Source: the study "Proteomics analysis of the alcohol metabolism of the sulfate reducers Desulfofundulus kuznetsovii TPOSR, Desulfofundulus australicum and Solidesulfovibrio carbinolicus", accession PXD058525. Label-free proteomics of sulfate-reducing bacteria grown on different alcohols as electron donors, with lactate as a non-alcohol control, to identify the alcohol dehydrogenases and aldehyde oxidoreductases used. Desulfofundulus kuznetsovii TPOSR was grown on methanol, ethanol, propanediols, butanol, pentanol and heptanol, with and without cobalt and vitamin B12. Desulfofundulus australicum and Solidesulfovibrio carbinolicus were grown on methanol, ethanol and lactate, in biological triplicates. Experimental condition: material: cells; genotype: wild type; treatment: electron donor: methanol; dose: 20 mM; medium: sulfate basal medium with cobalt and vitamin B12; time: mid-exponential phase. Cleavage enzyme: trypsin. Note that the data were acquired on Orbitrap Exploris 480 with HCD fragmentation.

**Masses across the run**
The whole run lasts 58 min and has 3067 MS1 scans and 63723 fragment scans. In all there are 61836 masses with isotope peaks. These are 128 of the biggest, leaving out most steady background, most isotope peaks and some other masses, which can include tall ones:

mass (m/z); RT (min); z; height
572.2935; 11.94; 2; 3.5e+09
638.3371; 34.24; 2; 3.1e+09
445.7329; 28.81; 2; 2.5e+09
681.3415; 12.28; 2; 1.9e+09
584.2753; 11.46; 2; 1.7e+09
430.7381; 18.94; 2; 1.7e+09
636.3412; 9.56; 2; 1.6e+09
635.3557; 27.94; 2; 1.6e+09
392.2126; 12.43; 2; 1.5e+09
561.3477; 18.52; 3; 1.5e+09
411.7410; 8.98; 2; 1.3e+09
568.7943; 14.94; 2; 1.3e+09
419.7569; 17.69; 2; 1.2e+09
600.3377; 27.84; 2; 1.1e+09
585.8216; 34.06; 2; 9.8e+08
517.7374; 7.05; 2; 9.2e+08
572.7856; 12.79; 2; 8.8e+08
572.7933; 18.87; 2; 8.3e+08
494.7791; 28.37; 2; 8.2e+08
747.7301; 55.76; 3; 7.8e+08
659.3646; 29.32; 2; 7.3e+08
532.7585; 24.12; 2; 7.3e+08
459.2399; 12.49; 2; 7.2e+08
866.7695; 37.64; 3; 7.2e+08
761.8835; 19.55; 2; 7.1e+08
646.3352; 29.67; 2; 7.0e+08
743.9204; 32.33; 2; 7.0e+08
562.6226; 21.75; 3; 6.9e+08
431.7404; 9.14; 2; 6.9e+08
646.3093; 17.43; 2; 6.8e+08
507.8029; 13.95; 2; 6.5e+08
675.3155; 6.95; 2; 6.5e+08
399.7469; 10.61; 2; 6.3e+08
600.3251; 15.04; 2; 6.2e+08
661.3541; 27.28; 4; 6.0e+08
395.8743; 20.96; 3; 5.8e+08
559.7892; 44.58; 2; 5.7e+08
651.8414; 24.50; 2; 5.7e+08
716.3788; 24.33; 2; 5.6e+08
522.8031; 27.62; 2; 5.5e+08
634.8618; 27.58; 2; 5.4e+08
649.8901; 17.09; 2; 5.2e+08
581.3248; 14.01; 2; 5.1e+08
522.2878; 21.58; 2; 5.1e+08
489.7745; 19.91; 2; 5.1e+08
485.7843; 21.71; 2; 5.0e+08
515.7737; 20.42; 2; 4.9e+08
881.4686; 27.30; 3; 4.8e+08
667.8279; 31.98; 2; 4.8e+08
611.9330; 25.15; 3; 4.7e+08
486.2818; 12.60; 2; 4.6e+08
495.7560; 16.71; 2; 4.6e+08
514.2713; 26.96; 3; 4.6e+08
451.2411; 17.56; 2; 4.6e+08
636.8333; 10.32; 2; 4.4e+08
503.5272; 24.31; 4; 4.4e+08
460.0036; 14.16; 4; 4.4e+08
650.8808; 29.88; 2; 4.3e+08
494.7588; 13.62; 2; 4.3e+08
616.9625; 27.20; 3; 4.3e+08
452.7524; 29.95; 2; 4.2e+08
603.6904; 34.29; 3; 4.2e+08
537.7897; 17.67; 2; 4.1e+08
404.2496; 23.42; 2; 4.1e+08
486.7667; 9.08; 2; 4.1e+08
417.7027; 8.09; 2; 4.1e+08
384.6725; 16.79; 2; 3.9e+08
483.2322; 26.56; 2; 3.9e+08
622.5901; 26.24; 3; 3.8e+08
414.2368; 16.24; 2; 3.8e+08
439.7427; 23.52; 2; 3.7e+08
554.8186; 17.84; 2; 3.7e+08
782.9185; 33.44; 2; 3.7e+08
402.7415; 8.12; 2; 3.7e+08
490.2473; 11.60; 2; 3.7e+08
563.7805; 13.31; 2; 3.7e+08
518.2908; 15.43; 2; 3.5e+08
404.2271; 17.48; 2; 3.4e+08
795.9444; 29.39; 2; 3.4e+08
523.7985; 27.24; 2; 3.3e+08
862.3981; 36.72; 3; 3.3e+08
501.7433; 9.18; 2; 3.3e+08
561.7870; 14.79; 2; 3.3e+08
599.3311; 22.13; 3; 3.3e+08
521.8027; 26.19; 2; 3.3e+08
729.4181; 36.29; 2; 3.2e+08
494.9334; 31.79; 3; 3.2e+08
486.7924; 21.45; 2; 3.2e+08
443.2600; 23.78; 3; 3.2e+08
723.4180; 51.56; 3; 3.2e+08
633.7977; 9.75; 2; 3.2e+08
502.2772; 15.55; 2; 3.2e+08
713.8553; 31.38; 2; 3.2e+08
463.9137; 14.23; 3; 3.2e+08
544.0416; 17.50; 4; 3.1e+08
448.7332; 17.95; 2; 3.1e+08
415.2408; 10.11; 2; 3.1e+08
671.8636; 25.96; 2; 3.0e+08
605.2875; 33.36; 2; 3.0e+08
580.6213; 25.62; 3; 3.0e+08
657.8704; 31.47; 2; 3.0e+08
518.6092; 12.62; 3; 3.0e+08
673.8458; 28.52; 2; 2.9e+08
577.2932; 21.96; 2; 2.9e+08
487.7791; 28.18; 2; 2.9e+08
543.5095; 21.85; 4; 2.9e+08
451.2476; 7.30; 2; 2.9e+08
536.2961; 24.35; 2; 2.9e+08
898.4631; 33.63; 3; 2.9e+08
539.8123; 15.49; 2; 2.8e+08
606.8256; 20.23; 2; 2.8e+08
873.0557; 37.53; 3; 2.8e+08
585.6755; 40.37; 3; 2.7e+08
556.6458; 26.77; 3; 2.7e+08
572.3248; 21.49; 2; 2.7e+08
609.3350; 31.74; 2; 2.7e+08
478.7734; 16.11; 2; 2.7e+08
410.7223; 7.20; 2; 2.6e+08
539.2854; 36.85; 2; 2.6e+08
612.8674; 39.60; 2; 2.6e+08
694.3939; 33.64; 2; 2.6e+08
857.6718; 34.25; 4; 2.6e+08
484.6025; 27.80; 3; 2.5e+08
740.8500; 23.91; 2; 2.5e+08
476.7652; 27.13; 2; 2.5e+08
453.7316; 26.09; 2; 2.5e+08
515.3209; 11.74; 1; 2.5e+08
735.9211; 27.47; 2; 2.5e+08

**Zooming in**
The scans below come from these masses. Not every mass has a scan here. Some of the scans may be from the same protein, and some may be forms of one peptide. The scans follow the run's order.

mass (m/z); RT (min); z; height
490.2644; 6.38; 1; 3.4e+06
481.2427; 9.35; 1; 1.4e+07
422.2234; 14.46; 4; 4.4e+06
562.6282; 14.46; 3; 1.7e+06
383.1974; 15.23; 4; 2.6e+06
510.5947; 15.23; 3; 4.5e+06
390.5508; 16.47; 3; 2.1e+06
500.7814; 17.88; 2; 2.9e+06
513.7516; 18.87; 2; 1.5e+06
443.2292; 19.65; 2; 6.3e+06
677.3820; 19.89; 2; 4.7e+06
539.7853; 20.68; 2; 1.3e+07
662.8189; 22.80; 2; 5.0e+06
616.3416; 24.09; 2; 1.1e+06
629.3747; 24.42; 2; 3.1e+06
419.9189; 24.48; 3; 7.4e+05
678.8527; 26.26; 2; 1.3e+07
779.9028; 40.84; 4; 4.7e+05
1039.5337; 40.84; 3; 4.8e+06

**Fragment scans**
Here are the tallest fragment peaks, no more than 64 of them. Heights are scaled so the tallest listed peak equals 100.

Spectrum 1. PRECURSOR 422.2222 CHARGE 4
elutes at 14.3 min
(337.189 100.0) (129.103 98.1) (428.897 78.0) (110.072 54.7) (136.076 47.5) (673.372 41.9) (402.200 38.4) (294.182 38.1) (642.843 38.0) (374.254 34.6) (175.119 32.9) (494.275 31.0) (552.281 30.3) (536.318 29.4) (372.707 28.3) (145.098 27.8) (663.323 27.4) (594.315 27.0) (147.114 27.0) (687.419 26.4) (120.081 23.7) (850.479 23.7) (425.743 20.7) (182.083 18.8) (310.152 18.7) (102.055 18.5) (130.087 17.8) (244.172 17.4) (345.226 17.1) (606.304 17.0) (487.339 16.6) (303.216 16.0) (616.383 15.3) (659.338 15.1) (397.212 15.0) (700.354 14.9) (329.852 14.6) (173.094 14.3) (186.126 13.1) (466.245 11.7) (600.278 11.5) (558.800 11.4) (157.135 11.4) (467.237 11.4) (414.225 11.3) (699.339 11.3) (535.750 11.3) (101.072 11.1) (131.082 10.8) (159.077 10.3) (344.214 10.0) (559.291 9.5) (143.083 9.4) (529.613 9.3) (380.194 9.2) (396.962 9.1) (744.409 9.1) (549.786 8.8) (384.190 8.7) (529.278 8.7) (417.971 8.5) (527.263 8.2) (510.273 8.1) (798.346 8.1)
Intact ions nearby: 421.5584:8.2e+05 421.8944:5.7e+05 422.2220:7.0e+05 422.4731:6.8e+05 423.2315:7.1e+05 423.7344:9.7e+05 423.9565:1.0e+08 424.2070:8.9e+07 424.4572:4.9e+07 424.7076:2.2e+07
Rank 1: TGKDPAEHYAELAKR (confidence 99%)
Peak annotations:
mz,ion
175.119,y1
303.216,y2
374.254,y3
487.339,y4
244.172,y4^2
616.383,y5
687.419,y6
344.214,y6^2
850.479,y7
425.743,y7^2
494.275,y8^2
329.852,y8^3
558.800,y9^2
594.315,y10^2
642.843,y11^2
428.897,y11^3
700.354,y12^2
467.237,y12^3
396.962,y14^4
159.077,b2
402.200,b4
699.339,b7
535.750,b10^2
600.278,b11^2
549.786,y9-18^2
384.190,b4-18
552.281,b6-18
131.082,a2
417.971,p-17^4
186.126,GK internal
102.055,imm. E
110.072,imm. H
136.076,imm. Y
397.212,y14^4+i

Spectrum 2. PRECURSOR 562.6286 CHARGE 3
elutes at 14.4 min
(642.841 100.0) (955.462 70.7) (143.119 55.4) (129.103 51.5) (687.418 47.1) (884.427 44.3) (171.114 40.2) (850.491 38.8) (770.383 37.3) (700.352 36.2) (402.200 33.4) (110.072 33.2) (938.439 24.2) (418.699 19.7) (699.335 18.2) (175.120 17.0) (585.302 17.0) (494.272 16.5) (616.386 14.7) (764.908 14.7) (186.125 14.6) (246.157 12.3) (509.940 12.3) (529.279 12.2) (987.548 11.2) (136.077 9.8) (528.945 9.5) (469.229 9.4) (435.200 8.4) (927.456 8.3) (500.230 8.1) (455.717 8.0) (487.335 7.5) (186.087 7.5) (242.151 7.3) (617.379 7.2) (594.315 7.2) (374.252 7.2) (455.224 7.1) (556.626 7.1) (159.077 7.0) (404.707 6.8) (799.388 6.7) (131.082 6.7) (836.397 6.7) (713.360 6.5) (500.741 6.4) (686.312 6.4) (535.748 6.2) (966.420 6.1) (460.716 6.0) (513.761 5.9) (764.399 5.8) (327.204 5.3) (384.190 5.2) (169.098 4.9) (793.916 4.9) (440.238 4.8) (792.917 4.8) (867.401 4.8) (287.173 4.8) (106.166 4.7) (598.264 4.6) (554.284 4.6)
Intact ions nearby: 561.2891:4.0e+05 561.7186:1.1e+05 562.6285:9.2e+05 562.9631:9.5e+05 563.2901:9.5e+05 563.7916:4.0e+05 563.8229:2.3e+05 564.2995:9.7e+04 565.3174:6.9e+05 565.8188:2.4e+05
The same neutral mass as scan 1, in a different charge state and at about the same time. Recurring here: scan 1's y4, y5, y6, y7, y8^2, y10^2, y11^2 and y12^2.
Rank 1: TGKDPAEHYAELAKR (confidence 99%)
Peak annotations:
mz,ion
175.120,y1
374.252,y3
487.335,y4
616.386,y5
687.418,y6
850.491,y7
987.548,y8
494.272,y8^2
594.315,y10^2
642.841,y11^2
700.352,y12^2
764.399,y13^2
509.940,y13^3
792.917,y14^2
528.945,y14^3
159.077,b2
287.173,b3
402.200,b4
699.335,b7
836.397,b8
418.699,b8^2
500.230,b9^2
535.748,b10^2
585.302,y10-18^2
384.190,b4-18
131.082,a2
556.626,p-18^3
169.098,PA internal
186.125,GK internal
435.200,PAEH internal
598.264,PAEHY internal
110.072,imm. H
136.077,imm. Y
529.279,y14^3+i

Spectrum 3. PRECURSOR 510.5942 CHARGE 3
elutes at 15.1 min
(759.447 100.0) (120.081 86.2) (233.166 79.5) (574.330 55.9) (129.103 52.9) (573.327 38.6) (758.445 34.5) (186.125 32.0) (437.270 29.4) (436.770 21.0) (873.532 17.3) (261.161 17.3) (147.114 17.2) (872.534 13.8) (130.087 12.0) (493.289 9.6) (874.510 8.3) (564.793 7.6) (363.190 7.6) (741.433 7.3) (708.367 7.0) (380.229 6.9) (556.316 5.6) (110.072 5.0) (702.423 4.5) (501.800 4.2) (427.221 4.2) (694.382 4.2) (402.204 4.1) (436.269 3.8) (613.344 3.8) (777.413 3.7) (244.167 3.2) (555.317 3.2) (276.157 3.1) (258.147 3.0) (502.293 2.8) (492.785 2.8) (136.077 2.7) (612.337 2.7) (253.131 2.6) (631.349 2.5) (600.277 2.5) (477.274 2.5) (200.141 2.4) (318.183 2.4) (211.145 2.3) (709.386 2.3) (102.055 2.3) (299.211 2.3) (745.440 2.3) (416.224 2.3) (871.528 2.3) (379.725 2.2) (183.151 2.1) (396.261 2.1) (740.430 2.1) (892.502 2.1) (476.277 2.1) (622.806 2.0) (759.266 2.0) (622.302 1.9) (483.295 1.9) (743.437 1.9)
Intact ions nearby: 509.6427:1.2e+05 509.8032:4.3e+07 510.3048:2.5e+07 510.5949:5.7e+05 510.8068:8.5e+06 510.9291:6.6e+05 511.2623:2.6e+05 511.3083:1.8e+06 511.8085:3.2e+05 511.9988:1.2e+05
Against scan 1, this peptide measures about 156.10 Da lighter. The peaks in common include scan 1's b4 and b11^2. Moved by the same mass, divided by the ion's charge: that scan's y2 to 147.114 (y1 here), y7 to 694.382 (y6 here), y8^2 to 416.224 (y7^2 here), y11^2 to 564.793 (y10^2 here), y12^2 to 622.302 (y11^2 here).
Rank 1: TGKDPAEHYAELAK (confidence 90%)
Peak annotations:
mz,ion
147.114,y1
694.382,y6
416.224,y7^2
564.793,y10^2
622.302,y11^2
402.204,b4
600.277,b11^2
129.103,y1-18
130.087,y1-17
200.141,y2-18
102.055,imm. E
110.072,imm. H
136.077,imm. Y
622.806,y11^2+i
Looks chimeric with: FLGKPLSEK/2 at m/z 509.80, with b2 261.161, y2 276.157, b3 318.183, y3 363.190, y4 476.277, y5 573.327, y7 758.445, y8 871.528

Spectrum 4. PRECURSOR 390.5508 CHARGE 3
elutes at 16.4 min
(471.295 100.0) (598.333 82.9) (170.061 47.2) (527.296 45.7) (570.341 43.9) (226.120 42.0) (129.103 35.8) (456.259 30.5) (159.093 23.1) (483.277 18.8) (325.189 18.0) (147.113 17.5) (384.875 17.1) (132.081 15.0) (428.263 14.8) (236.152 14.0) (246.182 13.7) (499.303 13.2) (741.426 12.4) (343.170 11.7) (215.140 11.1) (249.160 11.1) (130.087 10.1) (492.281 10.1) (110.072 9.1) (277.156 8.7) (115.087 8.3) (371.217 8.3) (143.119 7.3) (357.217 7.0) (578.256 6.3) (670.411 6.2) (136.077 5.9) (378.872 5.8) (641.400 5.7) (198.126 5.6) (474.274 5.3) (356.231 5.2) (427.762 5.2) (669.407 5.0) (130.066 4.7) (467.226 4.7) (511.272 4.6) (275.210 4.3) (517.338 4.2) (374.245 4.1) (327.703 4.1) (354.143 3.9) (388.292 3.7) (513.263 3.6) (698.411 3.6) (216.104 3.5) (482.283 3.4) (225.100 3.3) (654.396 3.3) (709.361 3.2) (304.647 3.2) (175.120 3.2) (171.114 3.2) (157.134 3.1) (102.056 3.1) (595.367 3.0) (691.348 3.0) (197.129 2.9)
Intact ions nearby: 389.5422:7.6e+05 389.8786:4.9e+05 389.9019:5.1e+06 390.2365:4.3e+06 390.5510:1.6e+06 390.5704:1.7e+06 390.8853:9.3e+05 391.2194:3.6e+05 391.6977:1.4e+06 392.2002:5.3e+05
Rank 1: WEISHELKK (confidence 99%)
Peak annotations:
mz,ion
147.113,y1
275.210,y2
388.292,y3
517.338,y4
654.396,y5
327.703,y5^2
741.426,y6
371.217,y6^2
427.762,y7^2
492.281,y8^2
129.103,y1-18
130.087,y1-17
483.277,y8-18^2
384.875,p-17^3
102.056,imm. E
110.072,imm. H
159.093,imm. W

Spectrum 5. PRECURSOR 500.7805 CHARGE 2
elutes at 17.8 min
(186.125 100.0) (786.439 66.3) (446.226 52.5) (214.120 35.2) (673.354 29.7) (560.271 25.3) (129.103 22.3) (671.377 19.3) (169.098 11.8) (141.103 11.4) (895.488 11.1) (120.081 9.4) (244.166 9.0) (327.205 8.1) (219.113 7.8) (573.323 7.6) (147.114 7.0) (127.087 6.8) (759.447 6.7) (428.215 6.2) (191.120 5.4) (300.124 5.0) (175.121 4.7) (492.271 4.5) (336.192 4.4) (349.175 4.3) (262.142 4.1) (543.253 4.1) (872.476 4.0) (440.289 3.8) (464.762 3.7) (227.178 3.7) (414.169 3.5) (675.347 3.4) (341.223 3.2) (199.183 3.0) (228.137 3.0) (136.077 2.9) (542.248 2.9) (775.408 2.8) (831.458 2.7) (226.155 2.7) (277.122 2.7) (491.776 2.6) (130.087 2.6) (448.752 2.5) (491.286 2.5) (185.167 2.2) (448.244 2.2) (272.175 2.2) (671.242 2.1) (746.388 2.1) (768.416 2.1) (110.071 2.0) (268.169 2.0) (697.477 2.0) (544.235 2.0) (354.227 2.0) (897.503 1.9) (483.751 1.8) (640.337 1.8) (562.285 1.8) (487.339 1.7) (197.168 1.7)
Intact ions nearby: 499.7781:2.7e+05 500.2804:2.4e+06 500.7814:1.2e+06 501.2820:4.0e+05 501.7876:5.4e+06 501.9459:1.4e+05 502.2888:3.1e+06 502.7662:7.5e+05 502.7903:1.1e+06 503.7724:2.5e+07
Rank 1: NVLLNPSDK at M+1 (confidence 99%)
Peak annotations:
mz,ion
147.114,y1
262.142,y2
349.175,y3
446.226,y4
560.271,y5
673.354,y6
786.439,y7
214.120,b2
327.205,b3
440.289,b4
129.103,y1-18
130.087,y1-17
428.215,y4-18
186.125,a2
199.183,LL-28 internal
227.178,LL internal
228.137,LN internal
341.223,LLN internal

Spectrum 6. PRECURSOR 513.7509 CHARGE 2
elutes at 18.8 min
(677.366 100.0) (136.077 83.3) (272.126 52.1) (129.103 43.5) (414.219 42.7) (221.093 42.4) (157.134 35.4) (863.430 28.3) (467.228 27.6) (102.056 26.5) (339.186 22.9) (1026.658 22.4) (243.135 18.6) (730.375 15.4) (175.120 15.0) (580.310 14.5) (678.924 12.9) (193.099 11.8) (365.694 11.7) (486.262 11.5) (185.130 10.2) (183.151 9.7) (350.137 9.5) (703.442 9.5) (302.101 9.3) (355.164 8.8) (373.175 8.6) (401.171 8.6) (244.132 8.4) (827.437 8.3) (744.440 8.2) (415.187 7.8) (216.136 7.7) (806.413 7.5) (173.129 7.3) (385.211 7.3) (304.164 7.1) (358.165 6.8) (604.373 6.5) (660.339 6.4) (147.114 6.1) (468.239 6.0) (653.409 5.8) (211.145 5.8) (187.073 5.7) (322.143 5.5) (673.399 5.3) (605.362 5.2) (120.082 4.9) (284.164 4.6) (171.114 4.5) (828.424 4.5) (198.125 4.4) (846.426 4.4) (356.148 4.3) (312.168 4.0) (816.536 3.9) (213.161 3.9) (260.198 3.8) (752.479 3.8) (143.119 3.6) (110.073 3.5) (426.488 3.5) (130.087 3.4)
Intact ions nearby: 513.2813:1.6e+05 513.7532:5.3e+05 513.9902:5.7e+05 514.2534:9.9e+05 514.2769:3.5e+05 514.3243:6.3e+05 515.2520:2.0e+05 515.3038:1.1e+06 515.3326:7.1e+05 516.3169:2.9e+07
Rank 1: YGEPIYER (confidence 99%)
Peak annotations:
mz,ion
175.120,y1
304.164,y2
467.228,y3
580.310,y4
677.366,y5
339.186,y5^2
806.413,y6
863.430,y7
221.093,b2
350.137,b3
660.339,y5-17
193.099,a2
322.143,a3
183.151,PI-28 internal
187.073,GE internal
211.145,PI internal
102.056,imm. E
136.077,imm. Y

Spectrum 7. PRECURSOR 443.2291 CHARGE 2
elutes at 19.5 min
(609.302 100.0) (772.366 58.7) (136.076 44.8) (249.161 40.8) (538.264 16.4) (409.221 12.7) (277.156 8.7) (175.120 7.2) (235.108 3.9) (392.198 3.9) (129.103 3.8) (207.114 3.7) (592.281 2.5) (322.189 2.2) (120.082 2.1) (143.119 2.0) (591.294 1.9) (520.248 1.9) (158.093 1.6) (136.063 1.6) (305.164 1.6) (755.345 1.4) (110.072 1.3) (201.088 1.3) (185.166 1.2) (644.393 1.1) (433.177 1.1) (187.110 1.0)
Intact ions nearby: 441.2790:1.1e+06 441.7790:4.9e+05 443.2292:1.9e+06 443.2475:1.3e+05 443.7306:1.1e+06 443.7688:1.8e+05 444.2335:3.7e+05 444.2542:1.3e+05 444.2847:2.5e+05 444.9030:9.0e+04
Rank 1: IYAESFR (confidence 99%)
Peak annotations:
mz,ion
175.120,y1
322.189,y2
409.221,y3
538.264,y4
609.302,y5
772.366,y6
277.156,b2
158.093,y1-17
305.164,y2-17
392.198,y3-17
520.248,y4-18
591.294,y5-18
592.281,y5-17
755.345,y6-17
249.161,a2
201.088,AE internal
207.114,YA-28 internal
235.108,YA internal
120.082,imm. F
136.076,imm. Y

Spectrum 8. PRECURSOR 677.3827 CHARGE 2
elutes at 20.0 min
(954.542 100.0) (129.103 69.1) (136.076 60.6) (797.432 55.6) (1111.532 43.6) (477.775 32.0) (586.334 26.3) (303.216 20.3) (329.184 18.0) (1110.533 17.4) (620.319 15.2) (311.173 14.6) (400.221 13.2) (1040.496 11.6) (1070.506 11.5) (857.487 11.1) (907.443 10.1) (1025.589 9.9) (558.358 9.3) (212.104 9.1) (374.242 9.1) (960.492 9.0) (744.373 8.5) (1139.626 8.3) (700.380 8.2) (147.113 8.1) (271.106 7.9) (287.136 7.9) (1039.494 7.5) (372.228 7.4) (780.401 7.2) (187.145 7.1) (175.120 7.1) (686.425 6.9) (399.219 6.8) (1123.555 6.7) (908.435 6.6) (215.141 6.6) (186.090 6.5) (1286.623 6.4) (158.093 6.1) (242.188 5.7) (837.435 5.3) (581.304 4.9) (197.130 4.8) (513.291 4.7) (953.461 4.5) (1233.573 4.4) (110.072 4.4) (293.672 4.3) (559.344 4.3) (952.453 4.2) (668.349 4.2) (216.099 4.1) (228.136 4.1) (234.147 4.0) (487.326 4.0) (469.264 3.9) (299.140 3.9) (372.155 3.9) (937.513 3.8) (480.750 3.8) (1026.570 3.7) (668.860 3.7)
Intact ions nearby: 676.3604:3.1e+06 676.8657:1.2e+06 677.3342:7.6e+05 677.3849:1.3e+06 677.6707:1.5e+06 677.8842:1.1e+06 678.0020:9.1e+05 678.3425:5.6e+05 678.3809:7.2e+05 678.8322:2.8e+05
Rank 1: LTNAPGNGAAIGGLK (confidence 99%)
Peak annotations:
mz,ion
147.113,y1
374.242,y4
487.326,y5
558.358,y6
686.425,y8
857.487,y10
954.542,y11
477.775,y11^2
1025.589,y12
513.291,y12^2
1139.626,y13
215.141,b2
329.184,b3
400.221,b4
129.103,y1-18
242.188,y2-18
937.513,y11-17
469.264,y11-17^2
197.130,b2-18
311.173,b3-18
187.145,a2
372.228,a4
668.860,p-17^2
228.136,IGG internal
287.136,TNA internal
Looks chimeric with: MKDAQGIYYYPNPADKR/3 at m/z 677.34, with y1 175.120, y2 303.216, y5 586.334, y6 700.380, b7 744.373, y7 797.432, b8 907.443, y8 960.492, b9 1070.506, y9 1123.555, b10 1233.573, y10 1286.623

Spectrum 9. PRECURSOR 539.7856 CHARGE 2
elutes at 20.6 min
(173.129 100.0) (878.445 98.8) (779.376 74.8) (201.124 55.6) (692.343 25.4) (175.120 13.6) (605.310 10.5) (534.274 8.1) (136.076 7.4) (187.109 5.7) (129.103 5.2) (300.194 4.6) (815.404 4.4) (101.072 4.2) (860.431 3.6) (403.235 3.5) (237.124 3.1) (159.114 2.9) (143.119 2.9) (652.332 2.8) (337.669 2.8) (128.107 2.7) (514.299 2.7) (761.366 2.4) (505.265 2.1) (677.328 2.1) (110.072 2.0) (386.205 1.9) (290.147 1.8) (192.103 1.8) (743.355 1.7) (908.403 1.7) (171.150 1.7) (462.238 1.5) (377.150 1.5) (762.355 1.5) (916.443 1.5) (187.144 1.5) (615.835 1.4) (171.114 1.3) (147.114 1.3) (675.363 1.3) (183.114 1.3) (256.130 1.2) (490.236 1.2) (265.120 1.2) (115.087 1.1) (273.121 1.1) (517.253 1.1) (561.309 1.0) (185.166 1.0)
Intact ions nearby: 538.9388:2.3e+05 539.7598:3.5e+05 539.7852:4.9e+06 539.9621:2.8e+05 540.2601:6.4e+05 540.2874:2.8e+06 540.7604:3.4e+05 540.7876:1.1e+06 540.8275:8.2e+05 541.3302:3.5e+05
Rank 1: TVVSSAMIDR (confidence 99%)
Peak annotations:
mz,ion
175.120,y1
290.147,y2
403.235,y3
534.274,y4
605.310,y5
692.343,y6
779.376,y7
878.445,y8
201.124,b2
300.194,b3
273.121,y2-17
386.205,y3-17
337.669,y6-18^2
761.366,y7-18
762.355,y7-17
860.431,y8-18
183.114,b2-18
173.129,a2
159.114,VS-28 internal
187.109,VS internal
377.150,SSAM internal

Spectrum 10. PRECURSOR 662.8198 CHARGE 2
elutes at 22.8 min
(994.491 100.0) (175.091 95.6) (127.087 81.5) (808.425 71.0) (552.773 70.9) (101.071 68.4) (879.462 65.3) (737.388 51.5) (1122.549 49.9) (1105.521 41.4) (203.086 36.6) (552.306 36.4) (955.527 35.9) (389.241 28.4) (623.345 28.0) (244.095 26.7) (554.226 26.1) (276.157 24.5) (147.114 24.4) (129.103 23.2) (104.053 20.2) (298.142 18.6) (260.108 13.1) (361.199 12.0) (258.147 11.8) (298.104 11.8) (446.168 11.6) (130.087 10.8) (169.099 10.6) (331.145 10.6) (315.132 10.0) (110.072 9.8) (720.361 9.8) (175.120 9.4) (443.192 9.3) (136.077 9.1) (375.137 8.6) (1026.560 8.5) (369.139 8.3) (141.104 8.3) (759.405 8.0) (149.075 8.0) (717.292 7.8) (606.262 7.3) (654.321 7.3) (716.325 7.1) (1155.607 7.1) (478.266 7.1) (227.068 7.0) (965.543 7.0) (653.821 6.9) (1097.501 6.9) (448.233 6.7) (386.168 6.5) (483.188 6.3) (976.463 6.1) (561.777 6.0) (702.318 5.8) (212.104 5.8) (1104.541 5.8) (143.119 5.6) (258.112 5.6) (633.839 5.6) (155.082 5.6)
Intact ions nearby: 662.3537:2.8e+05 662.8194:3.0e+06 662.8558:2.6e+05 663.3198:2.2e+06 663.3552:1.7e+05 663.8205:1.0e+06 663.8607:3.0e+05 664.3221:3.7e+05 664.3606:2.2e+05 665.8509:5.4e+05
Rank 1: AMQDAANAYLEK (confidence 99%)
Peak annotations:
mz,ion
147.114,y1
276.157,y2
389.241,y3
552.306,y4
623.345,y5
737.388,y6
808.425,y7
879.462,y8
994.491,y9
1122.549,y10
561.777,y10^2
203.086,b2
331.145,b3
446.168,b4
129.103,y1-18
130.087,y1-17
258.147,y2-18
720.361,y6-17
1104.541,y10-18
1105.521,y10-17
552.773,y10-18^2
175.091,a2
244.095,QD internal
258.112,DAA internal
260.108,MQ internal
315.132,QDA internal
375.137,MQD internal
386.168,QDAA internal
101.071,imm. Q
104.053,imm. M
136.077,imm. Y
Looks chimeric with: APEAPVADVVAER/2 at m/z 662.36, with b2 169.099, y1 175.120, b3 298.142, y7 759.405, y9 955.527, y10 1026.560, y11 1155.607

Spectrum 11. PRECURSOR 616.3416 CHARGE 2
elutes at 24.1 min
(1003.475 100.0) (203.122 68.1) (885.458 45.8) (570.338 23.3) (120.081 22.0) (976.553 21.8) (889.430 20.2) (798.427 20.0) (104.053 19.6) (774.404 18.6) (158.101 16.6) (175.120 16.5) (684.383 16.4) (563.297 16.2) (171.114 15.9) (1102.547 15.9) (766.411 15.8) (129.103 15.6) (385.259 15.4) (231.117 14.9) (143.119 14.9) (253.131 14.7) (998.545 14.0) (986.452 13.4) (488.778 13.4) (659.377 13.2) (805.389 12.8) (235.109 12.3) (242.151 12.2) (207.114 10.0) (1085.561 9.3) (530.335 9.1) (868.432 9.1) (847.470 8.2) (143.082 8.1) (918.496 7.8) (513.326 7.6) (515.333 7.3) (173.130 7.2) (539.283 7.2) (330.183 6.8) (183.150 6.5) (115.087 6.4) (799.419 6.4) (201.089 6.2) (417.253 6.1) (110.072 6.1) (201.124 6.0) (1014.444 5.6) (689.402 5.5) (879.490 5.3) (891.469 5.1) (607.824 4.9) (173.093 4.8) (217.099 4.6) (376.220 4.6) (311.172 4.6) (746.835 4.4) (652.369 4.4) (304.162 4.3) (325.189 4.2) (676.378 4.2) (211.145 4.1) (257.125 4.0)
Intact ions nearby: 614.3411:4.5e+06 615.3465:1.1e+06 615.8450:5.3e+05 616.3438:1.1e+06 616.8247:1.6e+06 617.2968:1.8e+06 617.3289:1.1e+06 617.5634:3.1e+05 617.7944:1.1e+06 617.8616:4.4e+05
Rank 1: EALASATALATGR (confidence 90%)
Peak annotations:
mz,ion
175.120,y1
689.402,y7
847.470,y9
918.496,y10
201.089,b2
570.338,y6-18
173.093,a2
607.824,p-17^2
Looks chimeric with: MVNDDELLER/2 at m/z 617.30, with b2 231.117, y2 304.162, y4 530.335, y5 659.377, y6 774.404, y7 889.430, y8 1003.475, y9 1102.547

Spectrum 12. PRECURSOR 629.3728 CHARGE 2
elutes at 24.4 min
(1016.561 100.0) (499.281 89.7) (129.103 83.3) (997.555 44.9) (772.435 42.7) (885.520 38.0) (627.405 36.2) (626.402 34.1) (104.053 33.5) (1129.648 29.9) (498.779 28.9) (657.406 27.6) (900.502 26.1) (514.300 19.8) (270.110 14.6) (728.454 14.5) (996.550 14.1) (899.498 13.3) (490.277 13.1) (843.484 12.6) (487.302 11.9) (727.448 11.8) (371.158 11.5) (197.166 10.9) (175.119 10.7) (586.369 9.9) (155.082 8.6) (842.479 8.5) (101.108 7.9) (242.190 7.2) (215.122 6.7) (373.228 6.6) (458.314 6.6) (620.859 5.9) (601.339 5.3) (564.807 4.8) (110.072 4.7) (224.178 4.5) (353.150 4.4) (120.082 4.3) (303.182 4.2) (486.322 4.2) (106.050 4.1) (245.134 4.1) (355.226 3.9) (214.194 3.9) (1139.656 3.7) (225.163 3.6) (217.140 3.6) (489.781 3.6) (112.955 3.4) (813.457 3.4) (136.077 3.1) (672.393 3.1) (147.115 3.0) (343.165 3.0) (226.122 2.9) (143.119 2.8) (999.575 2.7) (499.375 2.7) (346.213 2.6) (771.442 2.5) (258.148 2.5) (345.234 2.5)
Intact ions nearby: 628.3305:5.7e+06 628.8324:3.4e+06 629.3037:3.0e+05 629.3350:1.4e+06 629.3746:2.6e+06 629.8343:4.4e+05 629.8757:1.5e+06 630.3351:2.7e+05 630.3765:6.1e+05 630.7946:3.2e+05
Rank 1: KIMLDAVAIQR (confidence 99%)
Peak annotations:
mz,ion
175.119,y1
303.182,y2
487.302,y4
586.369,y5
657.406,y6
772.435,y7
885.520,y8
1016.561,y9
1129.648,y10
242.190,b2
373.228,b3
601.339,b5
771.442,b7
842.479,b8
224.178,b2-18
225.163,b2-17
101.108,a1
214.194,a2
345.234,a3
620.859,p-17^2
104.053,imm. M
Looks chimeric with: AGMPGDTPAALVR/2 at m/z 628.33, with y4 458.314, y6 626.402, y7 727.448, y9 899.498, y10 996.550

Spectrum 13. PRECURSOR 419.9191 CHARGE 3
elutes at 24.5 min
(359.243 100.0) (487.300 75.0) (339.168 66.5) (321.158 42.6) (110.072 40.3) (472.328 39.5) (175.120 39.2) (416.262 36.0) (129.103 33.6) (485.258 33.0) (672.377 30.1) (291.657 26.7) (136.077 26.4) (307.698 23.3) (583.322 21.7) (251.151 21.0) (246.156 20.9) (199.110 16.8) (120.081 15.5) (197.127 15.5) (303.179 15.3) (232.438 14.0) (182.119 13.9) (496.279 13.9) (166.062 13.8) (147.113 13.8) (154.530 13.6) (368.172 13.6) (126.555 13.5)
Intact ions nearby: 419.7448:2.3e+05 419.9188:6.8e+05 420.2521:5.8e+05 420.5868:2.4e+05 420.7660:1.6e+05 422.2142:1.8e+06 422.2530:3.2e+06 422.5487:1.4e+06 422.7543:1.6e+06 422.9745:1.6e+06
Same neutral mass as scan 12, in a different charge state and at about the same time. Recurring here: scan 12's y1, y2 and y4.
Rank 1: KIMLDAVAIQR (confidence 99%)
Peak annotations:
mz,ion
175.120,y1
303.179,y2
416.262,y3
487.300,y4
672.377,b6
583.322,b5-18

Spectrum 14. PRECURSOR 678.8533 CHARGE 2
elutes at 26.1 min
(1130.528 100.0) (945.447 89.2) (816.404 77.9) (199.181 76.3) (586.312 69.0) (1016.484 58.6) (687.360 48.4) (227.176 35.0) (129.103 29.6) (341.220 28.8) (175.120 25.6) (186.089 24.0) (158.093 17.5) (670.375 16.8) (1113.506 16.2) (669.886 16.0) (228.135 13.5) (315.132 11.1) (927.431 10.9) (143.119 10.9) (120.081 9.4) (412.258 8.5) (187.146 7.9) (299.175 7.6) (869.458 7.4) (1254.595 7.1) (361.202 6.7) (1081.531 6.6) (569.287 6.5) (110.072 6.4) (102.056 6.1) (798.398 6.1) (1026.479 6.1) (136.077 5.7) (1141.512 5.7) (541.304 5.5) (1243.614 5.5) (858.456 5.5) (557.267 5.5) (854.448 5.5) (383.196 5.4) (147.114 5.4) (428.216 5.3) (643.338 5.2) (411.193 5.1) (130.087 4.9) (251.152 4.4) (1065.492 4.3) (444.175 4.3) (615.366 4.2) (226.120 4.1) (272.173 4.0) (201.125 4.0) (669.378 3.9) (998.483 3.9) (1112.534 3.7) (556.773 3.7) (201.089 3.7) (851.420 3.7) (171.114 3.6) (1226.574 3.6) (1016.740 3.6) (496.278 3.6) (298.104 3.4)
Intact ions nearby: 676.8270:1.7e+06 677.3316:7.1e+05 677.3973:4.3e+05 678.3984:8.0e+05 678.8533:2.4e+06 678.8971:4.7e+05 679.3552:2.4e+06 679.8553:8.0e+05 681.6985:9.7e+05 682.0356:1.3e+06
Rank 1: LLNAEETPQWR (confidence 99%)
Peak annotations:
mz,ion
175.120,y1
361.202,y2
586.312,y4
687.360,y5
816.404,y6
945.447,y7
1016.484,y8
1130.528,y9
1243.614,y10
227.176,b2
341.220,b3
412.258,b4
541.304,b5
158.093,y1-17
569.287,y4-17
798.398,y6-18
927.431,y7-18
998.483,y8-18
1113.506,y9-17
851.420,b8-17
199.181,a2
186.089,NA internal
201.089,AE internal
226.120,PQ internal
228.135,LN internal
299.175,LNA internal
315.132,NAE internal
428.216,LNAE internal
444.175,NAEE internal
102.056,imm. E

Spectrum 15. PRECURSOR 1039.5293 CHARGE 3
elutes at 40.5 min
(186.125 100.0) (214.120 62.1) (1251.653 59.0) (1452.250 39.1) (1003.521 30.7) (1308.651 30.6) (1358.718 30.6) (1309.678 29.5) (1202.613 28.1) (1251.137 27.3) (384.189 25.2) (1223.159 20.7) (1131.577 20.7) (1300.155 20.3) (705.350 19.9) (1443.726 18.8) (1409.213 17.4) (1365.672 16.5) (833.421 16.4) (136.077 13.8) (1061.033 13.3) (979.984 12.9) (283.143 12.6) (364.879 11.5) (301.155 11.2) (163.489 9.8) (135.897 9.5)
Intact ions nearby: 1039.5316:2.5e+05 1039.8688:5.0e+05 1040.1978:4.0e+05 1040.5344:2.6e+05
Rank 1: NVSTVDGPLLYHLQDVYAQGLQTEQATR (confidence 90%)
Peak annotations:
mz,ion
705.350,y6
833.421,y7
1003.521,y9
1131.577,y10
1202.613,y11
1365.672,y12
1061.033,y18^2
1251.137,y22^2
1308.651,y23^2
1452.250,y26^2
214.120,b2
301.155,b3
1300.155,y23-17^2
1443.726,y26-17^2
283.143,b3-18
384.189,b4-18
186.125,a2
136.077,imm. Y

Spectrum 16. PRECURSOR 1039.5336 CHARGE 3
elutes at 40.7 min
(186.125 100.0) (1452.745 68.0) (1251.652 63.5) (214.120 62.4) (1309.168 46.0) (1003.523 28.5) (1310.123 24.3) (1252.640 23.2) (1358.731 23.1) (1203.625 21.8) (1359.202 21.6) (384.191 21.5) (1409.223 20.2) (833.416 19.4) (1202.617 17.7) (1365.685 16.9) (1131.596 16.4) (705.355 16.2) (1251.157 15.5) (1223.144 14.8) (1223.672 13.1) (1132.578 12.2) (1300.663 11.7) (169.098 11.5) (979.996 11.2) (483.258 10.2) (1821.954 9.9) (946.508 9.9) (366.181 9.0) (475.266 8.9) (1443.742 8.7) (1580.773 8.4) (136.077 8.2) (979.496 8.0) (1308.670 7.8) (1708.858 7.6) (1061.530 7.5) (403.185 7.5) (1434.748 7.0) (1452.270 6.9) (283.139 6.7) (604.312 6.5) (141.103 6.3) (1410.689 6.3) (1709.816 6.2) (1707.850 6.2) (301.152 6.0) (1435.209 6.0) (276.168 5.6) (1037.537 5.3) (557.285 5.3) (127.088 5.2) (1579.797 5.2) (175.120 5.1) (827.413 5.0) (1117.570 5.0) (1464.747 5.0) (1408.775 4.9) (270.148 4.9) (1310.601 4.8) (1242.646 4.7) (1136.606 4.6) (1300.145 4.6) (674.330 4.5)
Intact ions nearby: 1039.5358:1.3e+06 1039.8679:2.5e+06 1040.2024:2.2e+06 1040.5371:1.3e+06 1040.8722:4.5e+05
Same precursor as scan 15 and at about the same time. Shared peaks include scan 15's y6, y7, y9, y10, y11, y12, y22^2 and y23^2.
Rank 1: NVSTVDGPLLYHLQDVYAQGLQTEQATR (confidence 99%)
Peak annotations:
mz,ion
175.120,y1
276.168,y2
475.266,y4
604.312,y5
705.355,y6
833.416,y7
946.508,y8
1003.523,y9
1131.596,y10
1202.617,y11
1365.685,y12
1464.747,y13
1579.797,y14
1707.850,y15
979.496,y17^2
1117.570,y19^2
1251.157,y22^2
1308.670,y23^2
214.120,b2
301.152,b3
557.285,y10-18^2
674.330,y12-18^2
1242.646,y22-17^2
1300.145,y23-17^2
1443.742,y26-17^2
283.139,b3-18
384.191,b4-18
483.258,b5-18
186.125,a2
403.185,STVD internal
136.077,imm. Y
979.996,y17^2+i
1203.625,y11+i
1708.858,y15+i

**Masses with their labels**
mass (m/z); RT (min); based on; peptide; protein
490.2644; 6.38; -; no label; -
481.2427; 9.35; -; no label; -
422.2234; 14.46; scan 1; TGKDPAEHYAELAKR; Phosphoglucomutase, alpha-D-glucose phosphate-specific (A0A4P6HP44)
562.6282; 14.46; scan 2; TGKDPAEHYAELAKR; Phosphoglucomutase, alpha-D-glucose phosphate-specific (A0A4P6HP44)
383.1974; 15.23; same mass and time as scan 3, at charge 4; TGKDPAEHYAELAK; Phosphoglucomutase, alpha-D-glucose phosphate-specific (A0A4P6HP44)
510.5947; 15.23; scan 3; TGKDPAEHYAELAK; Phosphoglucomutase, alpha-D-glucose phosphate-specific (A0A4P6HP44)
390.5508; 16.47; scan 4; WEISHELKK; Methyl-accepting chemotaxis protein (A0A4P6HL20)
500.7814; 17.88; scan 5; NVLLNPSDK at M+1; Methyl-accepting chemotaxis protein (A0A4P6HL20)
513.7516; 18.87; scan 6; YGEPIYER; Phosphoglucomutase, alpha-D-glucose phosphate-specific (A0A4P6HP44)
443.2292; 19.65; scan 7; IYAESFR; Phosphoglucomutase, alpha-D-glucose phosphate-specific (A0A4P6HP44)
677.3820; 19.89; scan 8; LTNAPGNGAAIGGLK; Phosphoglucomutase, alpha-D-glucose phosphate-specific (A0A4P6HP44)
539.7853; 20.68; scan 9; TVVSSAMIDR; Phosphoglucomutase, alpha-D-glucose phosphate-specific (A0A4P6HP44)
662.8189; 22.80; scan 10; AMQDAANAYLEK; Phosphoglucomutase, alpha-D-glucose phosphate-specific (A0A4P6HP44)
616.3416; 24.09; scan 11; EALASATALATGR; Methyl-accepting chemotaxis protein (A0A4P6HL20)
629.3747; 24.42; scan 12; KIMLDAVAIQR; Methyl-accepting chemotaxis protein (A0A4P6HL20)
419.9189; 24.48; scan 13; KIMLDAVAIQR; Methyl-accepting chemotaxis protein (A0A4P6HL20)
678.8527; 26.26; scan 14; LLNAEETPQWR; Methyl-accepting chemotaxis protein (A0A4P6HL20)
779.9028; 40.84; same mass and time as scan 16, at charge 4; NVSTVDGPLLYHLQDVYAQGLQTEQATR; Methyl-accepting chemotaxis protein (A0A4P6HL20)
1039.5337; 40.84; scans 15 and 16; NVSTVDGPLLYHLQDVYAQGLQTEQATR; Methyl-accepting chemotaxis protein (A0A4P6HL20)

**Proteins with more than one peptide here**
- Scans 1, 2, 3, 6, 7, 8, 9 and 10: 7 peptides of Phosphoglucomutase, alpha-D-glucose phosphate-specific (C3Y92_11715, A0A4P6HP44, Solidesulfovibrio carbinolicus). These scans cover residues 173-184, 350-359, 427-449, 484-498 and 519-525 of its 550 residues.
- Scans 4, 5, 11, 12, 13, 14, 15 and 16: 6 peptides of Methyl-accepting chemotaxis protein (C3Y92_11605, A0A4P6HL20, Solidesulfovibrio carbinolicus). These scans cover residues 41-77, 92-104, 116-124, 140-150 and 154-164 of its 675 residues.